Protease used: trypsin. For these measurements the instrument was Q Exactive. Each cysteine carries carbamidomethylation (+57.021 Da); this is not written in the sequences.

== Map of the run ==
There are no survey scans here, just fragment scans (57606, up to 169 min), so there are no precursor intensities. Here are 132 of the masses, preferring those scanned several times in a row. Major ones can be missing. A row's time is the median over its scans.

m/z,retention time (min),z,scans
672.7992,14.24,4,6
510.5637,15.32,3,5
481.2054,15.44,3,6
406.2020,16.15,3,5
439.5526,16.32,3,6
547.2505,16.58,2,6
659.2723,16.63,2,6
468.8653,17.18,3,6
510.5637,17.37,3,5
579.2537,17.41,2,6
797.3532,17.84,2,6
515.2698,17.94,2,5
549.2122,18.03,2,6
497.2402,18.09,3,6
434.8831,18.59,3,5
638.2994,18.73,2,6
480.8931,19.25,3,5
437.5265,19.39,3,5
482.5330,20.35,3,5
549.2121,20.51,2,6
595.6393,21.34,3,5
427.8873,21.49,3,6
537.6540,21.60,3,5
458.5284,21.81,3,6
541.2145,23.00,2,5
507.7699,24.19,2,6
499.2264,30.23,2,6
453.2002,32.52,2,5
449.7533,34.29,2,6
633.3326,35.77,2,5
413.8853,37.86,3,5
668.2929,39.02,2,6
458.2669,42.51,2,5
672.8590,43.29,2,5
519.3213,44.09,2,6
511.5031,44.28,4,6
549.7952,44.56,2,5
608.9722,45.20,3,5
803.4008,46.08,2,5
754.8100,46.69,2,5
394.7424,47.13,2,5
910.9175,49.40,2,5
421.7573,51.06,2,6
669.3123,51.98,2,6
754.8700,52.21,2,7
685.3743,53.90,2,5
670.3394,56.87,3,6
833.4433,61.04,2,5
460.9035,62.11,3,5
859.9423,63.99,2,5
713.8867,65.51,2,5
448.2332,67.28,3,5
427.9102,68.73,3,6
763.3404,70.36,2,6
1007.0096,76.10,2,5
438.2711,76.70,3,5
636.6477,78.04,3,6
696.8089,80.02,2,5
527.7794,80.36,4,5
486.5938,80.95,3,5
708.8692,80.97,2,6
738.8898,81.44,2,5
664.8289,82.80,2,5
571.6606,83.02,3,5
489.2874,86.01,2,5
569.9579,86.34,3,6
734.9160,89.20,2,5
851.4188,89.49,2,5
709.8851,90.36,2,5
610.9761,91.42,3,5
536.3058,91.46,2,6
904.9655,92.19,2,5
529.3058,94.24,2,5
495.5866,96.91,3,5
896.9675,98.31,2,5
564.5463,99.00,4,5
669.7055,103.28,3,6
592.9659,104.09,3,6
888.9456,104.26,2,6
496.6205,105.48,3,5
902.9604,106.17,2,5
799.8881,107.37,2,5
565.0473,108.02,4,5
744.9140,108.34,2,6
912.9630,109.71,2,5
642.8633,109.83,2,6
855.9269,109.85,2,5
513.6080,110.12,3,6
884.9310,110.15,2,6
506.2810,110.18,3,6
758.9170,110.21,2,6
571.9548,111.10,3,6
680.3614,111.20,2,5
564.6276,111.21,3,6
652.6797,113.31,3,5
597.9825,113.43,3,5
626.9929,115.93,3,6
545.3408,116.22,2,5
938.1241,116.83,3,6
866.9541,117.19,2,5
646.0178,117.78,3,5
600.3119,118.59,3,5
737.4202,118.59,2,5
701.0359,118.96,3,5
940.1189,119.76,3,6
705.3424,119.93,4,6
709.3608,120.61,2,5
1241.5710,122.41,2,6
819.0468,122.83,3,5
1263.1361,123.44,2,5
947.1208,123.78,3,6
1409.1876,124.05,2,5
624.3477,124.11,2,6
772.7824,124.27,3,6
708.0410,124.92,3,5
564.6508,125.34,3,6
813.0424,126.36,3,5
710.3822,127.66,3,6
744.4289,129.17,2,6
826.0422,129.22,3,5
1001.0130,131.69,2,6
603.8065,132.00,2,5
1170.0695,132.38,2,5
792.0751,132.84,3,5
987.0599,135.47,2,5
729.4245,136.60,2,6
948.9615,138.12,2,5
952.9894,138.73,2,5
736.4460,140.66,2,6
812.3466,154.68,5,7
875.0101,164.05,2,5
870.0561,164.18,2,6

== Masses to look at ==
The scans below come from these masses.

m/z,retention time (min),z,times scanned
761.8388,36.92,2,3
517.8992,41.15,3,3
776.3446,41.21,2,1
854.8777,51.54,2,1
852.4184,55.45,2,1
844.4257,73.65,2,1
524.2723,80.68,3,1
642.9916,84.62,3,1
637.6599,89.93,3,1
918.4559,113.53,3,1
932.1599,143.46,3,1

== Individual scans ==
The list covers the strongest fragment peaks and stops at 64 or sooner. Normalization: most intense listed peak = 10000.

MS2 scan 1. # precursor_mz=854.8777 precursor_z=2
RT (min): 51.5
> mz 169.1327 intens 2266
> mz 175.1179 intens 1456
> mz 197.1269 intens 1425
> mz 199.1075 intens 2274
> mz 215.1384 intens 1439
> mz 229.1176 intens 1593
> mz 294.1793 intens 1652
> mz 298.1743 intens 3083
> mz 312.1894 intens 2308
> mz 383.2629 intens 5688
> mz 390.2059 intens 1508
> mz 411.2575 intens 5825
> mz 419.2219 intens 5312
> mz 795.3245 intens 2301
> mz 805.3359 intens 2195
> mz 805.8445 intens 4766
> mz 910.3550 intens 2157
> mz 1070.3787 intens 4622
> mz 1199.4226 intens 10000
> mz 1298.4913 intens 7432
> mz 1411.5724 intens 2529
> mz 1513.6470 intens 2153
Plausible peptides:
1. VPTLVECDTCDGSGAK (very high, 99%)
Annotation: a2 = 169.13 | b2 = 197.13 | internal-PT = 199.11 | internal-TL = 215.14 | internal-VE = 229.12 | internal-PTL-18 = 294.18 | b3 = 298.17 | internal-PTL = 312.19 | a4 = 383.26 | b4 = 411.26 | y5 = 419.22 | y8 = 795.32 | y15^2+ = 805.34 | y9 = 910.36 | y10 = 1070.38 | y11 = 1199.42 | y12 = 1298.49 | y13 = 1411.57

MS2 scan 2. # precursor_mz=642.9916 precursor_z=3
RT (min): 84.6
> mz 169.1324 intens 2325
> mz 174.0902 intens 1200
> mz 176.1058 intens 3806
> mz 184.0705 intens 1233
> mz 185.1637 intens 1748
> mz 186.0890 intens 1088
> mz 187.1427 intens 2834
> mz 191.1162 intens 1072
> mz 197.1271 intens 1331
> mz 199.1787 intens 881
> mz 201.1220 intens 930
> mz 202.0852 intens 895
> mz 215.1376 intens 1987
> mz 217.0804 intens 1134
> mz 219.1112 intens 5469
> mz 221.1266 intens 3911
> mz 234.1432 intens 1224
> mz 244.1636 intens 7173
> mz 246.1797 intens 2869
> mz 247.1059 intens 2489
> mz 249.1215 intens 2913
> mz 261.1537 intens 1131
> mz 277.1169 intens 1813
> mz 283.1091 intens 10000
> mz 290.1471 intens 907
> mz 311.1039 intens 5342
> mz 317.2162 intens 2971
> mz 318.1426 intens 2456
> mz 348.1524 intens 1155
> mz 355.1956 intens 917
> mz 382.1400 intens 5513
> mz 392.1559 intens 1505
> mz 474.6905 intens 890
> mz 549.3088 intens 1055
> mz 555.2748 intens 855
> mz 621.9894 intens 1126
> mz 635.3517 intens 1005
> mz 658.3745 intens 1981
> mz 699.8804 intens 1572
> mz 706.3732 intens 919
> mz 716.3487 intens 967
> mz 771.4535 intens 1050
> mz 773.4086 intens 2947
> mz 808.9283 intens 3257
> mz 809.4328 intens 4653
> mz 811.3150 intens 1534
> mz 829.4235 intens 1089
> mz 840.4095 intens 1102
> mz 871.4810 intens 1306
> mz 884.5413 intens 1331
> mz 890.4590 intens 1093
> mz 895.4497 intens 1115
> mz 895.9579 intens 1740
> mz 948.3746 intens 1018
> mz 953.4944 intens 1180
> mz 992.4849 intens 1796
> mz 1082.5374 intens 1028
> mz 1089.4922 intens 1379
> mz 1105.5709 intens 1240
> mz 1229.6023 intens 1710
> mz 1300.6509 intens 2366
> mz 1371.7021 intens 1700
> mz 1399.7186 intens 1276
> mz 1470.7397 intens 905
Plausible peptides:
1. M[+15.9949]YAFEIERPGTIADAVK (very high, 99%)
Annotation: y2 = 246.18 | b2-64 = 247.11 | a2 = 283.11 | b2 = 311.10 | y3 = 317.22 | b3-64 = 318.14 | internal-AFE = 348.15 | b3 = 382.14 | internal-PGTIAD = 555.27 | y12^2+ = 635.35 | y13^2+ = 699.88 | y14^2+ = 773.41 | y15^2+ = 808.93 | y15^2+ isotope = 809.43 | y9 = 871.48 | y16^2+ = 890.46

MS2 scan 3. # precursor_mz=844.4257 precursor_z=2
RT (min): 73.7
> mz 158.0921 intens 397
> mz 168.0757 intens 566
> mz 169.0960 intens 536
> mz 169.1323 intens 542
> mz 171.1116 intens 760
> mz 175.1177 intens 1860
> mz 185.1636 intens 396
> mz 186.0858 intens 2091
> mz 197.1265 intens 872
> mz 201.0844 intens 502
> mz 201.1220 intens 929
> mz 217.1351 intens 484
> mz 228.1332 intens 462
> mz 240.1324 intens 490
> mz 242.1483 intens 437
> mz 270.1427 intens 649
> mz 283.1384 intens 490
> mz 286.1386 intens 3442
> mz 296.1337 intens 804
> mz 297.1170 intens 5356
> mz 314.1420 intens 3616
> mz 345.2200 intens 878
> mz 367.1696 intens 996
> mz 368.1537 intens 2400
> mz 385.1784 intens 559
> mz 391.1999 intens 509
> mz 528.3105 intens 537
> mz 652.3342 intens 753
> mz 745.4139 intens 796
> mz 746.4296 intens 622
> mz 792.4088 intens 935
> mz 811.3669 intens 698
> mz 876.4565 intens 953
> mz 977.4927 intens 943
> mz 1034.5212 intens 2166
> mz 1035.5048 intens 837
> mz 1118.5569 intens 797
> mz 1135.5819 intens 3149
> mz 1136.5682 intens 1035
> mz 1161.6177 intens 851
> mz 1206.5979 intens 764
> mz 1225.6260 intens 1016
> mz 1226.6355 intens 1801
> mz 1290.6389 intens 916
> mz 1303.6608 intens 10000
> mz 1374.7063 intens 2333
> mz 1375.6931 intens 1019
Plausible peptides:
1. QGQAPATGTMGTLEGLR (very high, 99%)
Annotation: a2 = 158.09 | b2-18 = 168.08 | internal-AP = 169.10 | internal-GL = 171.11 | y1 = 175.12 | b2 = 186.09 | internal-APA = 240.13 | internal-PAT = 270.14 | b3-18 = 296.13 | b3-17 = 297.12 | b3 = 314.14 | y3 = 345.22 | b4-18 = 367.17 | b4-17 = 368.15 | b4 = 385.18 | y13^2+ = 652.33 | y7 = 745.41 | y8 = 876.46 | y9 = 977.49 | y10 = 1034.52 | y11-17 = 1118.56 | y11 = 1135.58 | y12 = 1206.60 | y13 = 1303.66 | y14 = 1374.71

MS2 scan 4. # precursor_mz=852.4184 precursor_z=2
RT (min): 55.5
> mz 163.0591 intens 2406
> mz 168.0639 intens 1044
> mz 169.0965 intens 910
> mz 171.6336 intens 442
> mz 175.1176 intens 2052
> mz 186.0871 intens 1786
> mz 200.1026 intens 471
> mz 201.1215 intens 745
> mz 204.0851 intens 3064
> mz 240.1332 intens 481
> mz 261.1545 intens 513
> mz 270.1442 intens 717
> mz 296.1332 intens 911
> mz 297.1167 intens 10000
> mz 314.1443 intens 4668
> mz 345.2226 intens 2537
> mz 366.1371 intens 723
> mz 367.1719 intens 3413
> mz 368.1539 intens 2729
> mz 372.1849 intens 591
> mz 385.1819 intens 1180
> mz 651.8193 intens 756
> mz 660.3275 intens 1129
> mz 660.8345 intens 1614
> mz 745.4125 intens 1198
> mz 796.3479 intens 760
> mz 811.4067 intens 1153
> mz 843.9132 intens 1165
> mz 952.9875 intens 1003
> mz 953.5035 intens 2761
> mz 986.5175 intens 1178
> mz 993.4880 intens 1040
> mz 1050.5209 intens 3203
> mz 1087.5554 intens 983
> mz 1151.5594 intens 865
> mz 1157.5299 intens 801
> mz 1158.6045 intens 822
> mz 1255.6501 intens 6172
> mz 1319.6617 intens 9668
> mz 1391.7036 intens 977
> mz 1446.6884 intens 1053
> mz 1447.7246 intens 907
Against scan 3, the neutral mass is about 15.99 Da heavier. Recurring here: that scan's b2, b3, b4, y1, y3 and y7. Moved by the same mass, divided by the ion's charge: that scan's y9 to 993.49, y10 to 1050.52, y11 to 1151.56, y13 to 1319.66, y13^2+ to 660.33.
Plausible peptides:
1. QGQAPATGTM[+15.9949]GTLEGLR (very high, 99%)
Annotation: internal-AP = 169.10 | y1 = 175.12 | b2 = 186.09 | internal-QA = 200.10 | internal-APA = 240.13 | internal-PAT = 270.14 | b3-18 = 296.13 | b3-17 = 297.12 | b3 = 314.14 | y3 = 345.22 | b4-18 = 367.17 | b4-17 = 368.15 | b4 = 385.18 | y13-17^2+ = 651.82 | y13^2+ = 660.33 | y13^2+ isotope = 660.83 | y7 = 745.41 | precursor-17^2+ = 843.91 | y10-64 = 986.52 | y9 = 993.49 | y10 = 1050.52 | y11 = 1151.56 | y12-64 = 1158.60 | y13-64 = 1255.65 | y13 = 1319.66

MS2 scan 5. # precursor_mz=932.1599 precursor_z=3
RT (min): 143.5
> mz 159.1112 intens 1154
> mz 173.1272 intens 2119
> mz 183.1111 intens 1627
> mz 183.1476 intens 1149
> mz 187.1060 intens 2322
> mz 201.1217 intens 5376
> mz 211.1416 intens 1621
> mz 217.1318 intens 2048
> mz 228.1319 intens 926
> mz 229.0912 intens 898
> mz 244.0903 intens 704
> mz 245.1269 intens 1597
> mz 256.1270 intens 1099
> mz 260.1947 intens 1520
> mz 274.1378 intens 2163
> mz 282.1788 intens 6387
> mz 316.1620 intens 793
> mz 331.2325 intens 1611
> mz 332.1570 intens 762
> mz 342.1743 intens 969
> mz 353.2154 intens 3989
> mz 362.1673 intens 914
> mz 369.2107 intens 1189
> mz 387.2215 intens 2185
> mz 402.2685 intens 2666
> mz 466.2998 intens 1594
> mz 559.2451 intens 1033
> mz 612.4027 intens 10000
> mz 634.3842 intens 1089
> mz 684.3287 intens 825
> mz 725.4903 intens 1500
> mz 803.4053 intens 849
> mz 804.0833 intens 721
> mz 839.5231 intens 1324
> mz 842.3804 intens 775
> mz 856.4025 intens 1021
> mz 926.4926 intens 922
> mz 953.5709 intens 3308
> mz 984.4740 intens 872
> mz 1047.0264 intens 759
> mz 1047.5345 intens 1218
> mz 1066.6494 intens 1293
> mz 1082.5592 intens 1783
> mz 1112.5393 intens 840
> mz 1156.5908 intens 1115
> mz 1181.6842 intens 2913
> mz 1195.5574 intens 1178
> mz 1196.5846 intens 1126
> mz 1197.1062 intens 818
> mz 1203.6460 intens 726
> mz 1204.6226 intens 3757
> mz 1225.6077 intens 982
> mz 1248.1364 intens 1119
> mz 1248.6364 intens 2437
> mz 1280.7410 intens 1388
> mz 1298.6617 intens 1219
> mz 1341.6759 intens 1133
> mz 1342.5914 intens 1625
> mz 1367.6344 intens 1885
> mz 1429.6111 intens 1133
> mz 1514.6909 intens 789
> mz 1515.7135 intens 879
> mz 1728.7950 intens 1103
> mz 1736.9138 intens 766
Plausible peptides:
1. ISVSPFANEIDTAFVDINNIPIAAIK + a sodium ion in place of a proton (+21.982 Da) (site open) (high, 90%)
Annotation: internal-SV-28 = 159.11 | a2 = 173.13 | b2-18 = 183.11 | internal-IP-28 = 183.15 | internal-SV = 187.11 | b2 = 201.12 | internal-IP = 211.14 | internal-PF-28 = 217.13 | internal-IN = 228.13 | internal-NN = 229.09 | internal-NE = 244.09 | internal-PF = 245.13 | internal-SVS-18 = 256.13 | y2 = 260.19 | internal-SVS = 274.14 | b3-18 = 282.18 | internal-PFA = 316.16 | y3 = 331.23 | internal-SPF = 332.16 | internal-INN = 342.17 | internal-PIAA = 353.22 | internal-FVD = 362.17 | b4-18 = 369.21 | b4 = 387.22 | y4 = 402.27 | internal-PIAAI = 466.30 | internal-PFANE = 559.25 | y6 = 612.40 | y7 = 725.49 | y8 = 839.52 | y9 = 953.57 | y19^2+ = 1047.03 | y19^2+ isotope = 1047.53 | y10 = 1066.65 | y20^2+ = 1082.56 | y11 = 1181.68 | b11 = 1195.56 | y22^2+ = 1204.62 | y23^2+ = 1248.14 | y23^2+ isotope = 1248.64 | y12 = 1280.74 | b13 = 1367.63 | b14 = 1514.69 | b16 = 1728.80 | y16 = 1736.91

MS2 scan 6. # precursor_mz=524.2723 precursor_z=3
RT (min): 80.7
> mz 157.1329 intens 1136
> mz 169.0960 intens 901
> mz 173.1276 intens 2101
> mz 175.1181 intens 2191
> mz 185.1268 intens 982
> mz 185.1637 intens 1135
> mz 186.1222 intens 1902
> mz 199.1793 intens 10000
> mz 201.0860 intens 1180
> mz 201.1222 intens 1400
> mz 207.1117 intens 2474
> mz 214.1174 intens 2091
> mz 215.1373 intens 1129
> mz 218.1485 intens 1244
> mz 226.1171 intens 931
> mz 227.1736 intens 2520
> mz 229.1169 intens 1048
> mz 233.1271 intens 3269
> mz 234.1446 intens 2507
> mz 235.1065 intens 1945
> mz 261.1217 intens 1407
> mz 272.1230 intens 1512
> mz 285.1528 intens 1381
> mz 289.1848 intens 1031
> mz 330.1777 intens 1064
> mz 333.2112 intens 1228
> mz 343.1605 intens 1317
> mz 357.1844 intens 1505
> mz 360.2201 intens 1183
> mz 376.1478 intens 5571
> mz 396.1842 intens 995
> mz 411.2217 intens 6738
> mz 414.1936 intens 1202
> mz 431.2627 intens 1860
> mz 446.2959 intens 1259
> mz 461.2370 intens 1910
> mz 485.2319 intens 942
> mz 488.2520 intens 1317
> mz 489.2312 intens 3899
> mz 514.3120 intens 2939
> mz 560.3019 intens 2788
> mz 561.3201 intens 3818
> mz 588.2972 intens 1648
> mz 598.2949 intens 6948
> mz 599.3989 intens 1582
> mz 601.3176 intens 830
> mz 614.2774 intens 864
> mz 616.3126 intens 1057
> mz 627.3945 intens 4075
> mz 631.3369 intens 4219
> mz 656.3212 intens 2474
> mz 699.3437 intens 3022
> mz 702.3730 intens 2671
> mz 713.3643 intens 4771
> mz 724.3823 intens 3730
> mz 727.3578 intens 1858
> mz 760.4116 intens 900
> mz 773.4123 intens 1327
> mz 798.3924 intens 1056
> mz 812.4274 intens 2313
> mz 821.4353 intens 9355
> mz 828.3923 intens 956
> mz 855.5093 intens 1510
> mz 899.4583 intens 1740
Plausible peptides:
1. LAEEAAAAAAAAEAAAAK (very high, 99%)
Annotation: a2 = 157.13 | b2 = 185.13 | y2-17 = 201.12 | y2 = 218.15 | y3 = 289.18 | y4 = 360.22 | y5 = 431.26 | y6 = 560.30 | y7 = 631.34 | b7 = 656.32 | y8 = 702.37 | b8 = 727.36 | y9 = 773.41 | b9 = 798.39

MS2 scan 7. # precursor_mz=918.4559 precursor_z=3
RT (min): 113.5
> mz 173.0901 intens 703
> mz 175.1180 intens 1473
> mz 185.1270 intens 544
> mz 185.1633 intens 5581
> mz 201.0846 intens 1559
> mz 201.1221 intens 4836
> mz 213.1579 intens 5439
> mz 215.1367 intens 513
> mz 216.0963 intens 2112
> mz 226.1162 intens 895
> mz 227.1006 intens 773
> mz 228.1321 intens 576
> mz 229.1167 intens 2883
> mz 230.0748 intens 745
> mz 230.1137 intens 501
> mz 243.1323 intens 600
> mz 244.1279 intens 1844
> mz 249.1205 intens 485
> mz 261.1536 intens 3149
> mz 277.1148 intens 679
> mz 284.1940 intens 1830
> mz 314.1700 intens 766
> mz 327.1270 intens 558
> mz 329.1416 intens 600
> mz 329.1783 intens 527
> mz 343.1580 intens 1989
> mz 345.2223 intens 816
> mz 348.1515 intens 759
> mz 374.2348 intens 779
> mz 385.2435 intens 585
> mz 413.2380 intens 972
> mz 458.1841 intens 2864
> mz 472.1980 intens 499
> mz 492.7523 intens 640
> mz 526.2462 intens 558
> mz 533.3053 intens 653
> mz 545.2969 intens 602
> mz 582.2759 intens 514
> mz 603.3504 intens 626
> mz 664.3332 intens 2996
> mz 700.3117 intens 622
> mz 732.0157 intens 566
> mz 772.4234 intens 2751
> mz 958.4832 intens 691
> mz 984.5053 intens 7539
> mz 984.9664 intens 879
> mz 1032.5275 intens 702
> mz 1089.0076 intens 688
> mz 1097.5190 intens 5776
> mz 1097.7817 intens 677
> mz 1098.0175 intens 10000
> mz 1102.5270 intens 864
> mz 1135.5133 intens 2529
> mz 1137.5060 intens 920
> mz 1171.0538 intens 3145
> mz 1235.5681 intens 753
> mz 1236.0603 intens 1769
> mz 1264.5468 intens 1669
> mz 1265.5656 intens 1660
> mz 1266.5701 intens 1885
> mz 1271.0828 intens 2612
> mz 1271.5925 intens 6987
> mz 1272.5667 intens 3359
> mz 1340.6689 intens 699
Plausible peptides:
1. VLAEFPEYLSQDQQVPDNLAELGR with a sodium ion in place of a proton (+21.982 Da) (unlocalised) (low, 40%)
2. another sequence or form (low, 60%)
Annotation: y1 = 175.12 | a2 = 185.16 | b2 = 213.16 | b3 = 284.19 | internal-LAE = 314.17 | internal-PDN = 327.13 | internal-LSQ = 329.18 | internal-DNL = 343.16 | y3 = 345.22 | internal-AEF = 348.15 | a4 = 385.24 | b4 = 413.24 | y9^2+ = 492.75 | y5 = 545.30 | y7 = 772.42 | y9 = 984.51 | y19-17^2+ = 1089.01 | y19^2+ = 1097.52 | y19^2+ isotope = 1098.02 | y20^2+ = 1171.05 | y21^2+ = 1235.57 | y21^2+ isotope = 1236.06 | y22^2+ = 1271.08 | y22^2+ isotope = 1271.59

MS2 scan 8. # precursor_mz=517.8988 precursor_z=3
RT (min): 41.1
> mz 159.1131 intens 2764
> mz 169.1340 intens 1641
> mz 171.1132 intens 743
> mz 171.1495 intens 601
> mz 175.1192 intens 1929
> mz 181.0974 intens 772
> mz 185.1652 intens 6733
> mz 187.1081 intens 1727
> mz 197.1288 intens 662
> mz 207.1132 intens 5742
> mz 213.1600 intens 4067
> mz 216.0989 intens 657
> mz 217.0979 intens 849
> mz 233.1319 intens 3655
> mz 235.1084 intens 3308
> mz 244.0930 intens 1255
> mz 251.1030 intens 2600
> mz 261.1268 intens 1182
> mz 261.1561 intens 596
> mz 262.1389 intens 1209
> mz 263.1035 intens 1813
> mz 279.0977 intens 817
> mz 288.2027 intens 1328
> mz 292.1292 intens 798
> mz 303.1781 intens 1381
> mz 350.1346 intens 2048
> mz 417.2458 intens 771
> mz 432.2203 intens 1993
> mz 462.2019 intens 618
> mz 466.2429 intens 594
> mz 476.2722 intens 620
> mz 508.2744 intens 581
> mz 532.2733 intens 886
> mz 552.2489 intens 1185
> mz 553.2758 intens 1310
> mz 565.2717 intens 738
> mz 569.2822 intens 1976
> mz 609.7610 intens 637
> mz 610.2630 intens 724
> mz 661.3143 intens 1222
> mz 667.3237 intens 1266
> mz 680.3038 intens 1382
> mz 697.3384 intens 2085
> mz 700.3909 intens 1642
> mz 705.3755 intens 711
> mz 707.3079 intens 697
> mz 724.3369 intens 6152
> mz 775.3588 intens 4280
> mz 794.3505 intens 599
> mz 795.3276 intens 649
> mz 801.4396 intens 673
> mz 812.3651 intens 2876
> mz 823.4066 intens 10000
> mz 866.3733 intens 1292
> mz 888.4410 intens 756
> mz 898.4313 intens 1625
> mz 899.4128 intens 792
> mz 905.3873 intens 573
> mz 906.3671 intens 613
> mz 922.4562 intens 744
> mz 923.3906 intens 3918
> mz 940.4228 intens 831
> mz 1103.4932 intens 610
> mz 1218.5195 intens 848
Plausible peptides:
1. VSFDYQDGAHGNNK (very high, 99%)
Annotation: a2 = 159.11 | b2 = 187.11 | internal-DGA = 244.09 | y2 = 261.16 | internal-SFD = 350.13 | y4 = 432.22 | y9-17^2+ = 462.20 | y10^2+ = 552.25 | y5 = 569.28 | y11^2+ = 609.76 | y11^2+ isotope = 610.26 | y7 = 697.34 | y8-18 = 794.35 | y8 = 812.37 | y9-17 = 923.39 | y9 = 940.42 | y10 = 1103.49 | y11 = 1218.52

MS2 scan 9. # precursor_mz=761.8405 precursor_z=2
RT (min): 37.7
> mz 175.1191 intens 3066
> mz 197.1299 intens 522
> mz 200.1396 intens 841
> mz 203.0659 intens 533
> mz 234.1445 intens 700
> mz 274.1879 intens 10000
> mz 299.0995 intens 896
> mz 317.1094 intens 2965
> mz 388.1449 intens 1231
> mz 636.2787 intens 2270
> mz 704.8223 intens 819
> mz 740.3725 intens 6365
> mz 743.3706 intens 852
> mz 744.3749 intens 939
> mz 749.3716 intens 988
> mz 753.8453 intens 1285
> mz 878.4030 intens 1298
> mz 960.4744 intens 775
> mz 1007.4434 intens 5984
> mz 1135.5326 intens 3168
Plausible peptides:
1. DSNAKEELCSDVR (very high, 99%)
Annotation: y1 = 175.12 | internal-AK = 200.14 | b2 = 203.07 | y2 = 274.19 | b3-18 = 299.10 | b3 = 317.11 | b4 = 388.14 | y5 = 636.28 | y6 = 749.37 | y7 = 878.40 | y8 = 1007.44 | y9 = 1135.53

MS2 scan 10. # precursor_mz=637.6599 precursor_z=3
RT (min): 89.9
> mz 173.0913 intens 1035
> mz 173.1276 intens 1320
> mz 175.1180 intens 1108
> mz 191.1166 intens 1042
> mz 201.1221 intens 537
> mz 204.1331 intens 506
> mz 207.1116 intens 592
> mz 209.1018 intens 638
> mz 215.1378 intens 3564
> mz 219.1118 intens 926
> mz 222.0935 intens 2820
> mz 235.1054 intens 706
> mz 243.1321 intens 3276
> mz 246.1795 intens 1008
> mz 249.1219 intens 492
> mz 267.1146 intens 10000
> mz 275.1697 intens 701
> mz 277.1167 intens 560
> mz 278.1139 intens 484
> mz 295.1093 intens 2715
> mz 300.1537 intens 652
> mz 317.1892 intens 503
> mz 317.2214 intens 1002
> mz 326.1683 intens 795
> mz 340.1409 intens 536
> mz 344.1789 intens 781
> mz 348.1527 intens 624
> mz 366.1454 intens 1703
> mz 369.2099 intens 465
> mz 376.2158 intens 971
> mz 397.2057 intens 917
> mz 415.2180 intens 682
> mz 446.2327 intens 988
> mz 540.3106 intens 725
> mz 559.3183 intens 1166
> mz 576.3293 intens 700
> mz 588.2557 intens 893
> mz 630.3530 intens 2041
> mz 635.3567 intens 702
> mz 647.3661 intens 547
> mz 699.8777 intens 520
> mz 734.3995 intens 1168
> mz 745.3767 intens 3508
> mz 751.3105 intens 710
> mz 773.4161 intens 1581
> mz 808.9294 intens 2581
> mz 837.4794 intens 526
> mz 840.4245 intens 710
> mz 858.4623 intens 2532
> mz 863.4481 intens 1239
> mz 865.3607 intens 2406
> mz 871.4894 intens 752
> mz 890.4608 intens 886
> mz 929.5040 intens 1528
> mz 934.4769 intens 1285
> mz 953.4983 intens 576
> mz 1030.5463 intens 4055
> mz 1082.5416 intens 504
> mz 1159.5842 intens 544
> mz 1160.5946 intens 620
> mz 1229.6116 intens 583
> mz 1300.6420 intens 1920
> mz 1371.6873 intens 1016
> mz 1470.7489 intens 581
Against scan 2, this peptide measures about 16.00 Da lighter. Shared peaks include that scan's y2, y9, y12^2+, y13^2+, y14^2+, y15^2+ and y16^2+. Shifted by that mass: that scan's b2 to 295.11, b3 to 366.15.
Plausible peptides:
1. MYAFEIERPGTIADAVK (very high, 99%)
Annotation: y2 = 246.18 | a2 = 267.11 | b2 = 295.11 | internal-IAD = 300.15 | internal-AFE = 348.15 | b3 = 366.15 | internal-PGTI = 369.21 | y4-17 = 415.22 | y12^2+ = 635.36 | y13^2+ = 699.88 | y14^2+ = 773.42 | y15^2+ = 808.93 | y9 = 871.49 | y16^2+ = 890.46

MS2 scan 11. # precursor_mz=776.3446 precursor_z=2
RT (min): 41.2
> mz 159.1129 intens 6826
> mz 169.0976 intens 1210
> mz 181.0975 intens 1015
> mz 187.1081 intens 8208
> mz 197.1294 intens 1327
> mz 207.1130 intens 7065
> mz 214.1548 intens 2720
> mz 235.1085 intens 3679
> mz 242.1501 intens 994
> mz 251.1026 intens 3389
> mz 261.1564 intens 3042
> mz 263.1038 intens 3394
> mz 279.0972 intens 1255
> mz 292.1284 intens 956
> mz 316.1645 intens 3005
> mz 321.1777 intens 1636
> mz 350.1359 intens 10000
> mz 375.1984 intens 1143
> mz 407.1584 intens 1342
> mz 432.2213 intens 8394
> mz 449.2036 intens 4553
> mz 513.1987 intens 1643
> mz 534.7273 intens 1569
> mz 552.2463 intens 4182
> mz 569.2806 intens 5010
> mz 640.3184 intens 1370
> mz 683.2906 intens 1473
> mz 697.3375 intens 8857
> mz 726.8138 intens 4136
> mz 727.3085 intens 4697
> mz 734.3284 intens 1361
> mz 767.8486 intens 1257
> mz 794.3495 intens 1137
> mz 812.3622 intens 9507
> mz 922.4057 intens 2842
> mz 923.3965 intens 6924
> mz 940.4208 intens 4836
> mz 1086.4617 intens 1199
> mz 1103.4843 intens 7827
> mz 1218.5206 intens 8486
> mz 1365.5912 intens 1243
The same neutral mass as scan 8, in a different charge state and at about the same time. Shared peaks include scan 8's y4, y5, y7, y8, y9, y10, y10^2+ and y11.
Plausible peptides:
1. VSFDYQDGAHGNNK (very high, 99%)
Annotation: a2 = 159.11 | b2-18 = 169.10 | b2 = 187.11 | internal-SF-28 = 207.11 | internal-SF = 235.11 | internal-DY-28 = 251.10 | y2 = 261.16 | internal-FD = 263.10 | internal-DY = 279.10 | internal-YQ = 292.13 | b3-18 = 316.16 | internal-SFD = 350.14 | y3 = 375.20 | internal-DYQ = 407.16 | y4 = 432.22 | b4 = 449.20 | internal-SFDY = 513.20 | y10^2+ = 552.25 | y5 = 569.28 | y6 = 640.32 | y12^2+ = 683.29 | y7 = 697.34 | y13^2+ = 726.81 | y8-18 = 794.35 | y8 = 812.36 | y9-18 = 922.41 | y9-17 = 923.40 | y9 = 940.42 | y10-17 = 1086.46 | y10 = 1103.48 | y11 = 1218.52 | y12 = 1365.59

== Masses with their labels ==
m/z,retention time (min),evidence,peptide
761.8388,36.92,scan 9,DSNAKEELCSDVR
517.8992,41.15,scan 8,VSFDYQDGAHGNNK
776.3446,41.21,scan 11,VSFDYQDGAHGNNK
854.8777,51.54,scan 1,VPTLVECDTCDGSGAK
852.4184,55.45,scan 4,QGQAPATGTM[+15.9949]GTLEGLR
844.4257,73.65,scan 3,QGQAPATGTMGTLEGLR
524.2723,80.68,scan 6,LAEEAAAAAAAAEAAAAK
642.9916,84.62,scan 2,M[+15.9949]YAFEIERPGTIADAVK
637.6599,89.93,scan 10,MYAFEIERPGTIADAVK
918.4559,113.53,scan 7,VLAEFPEYLSQDQQVPDNLAELGR + a sodium ion in place of a proton (+21.982 Da) (site open) (only a guess)
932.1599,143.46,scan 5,ISVSPFANEIDTAFVDINNIPIAAIK with a sodium ion in place of a proton (+21.982 Da) (unlocalised)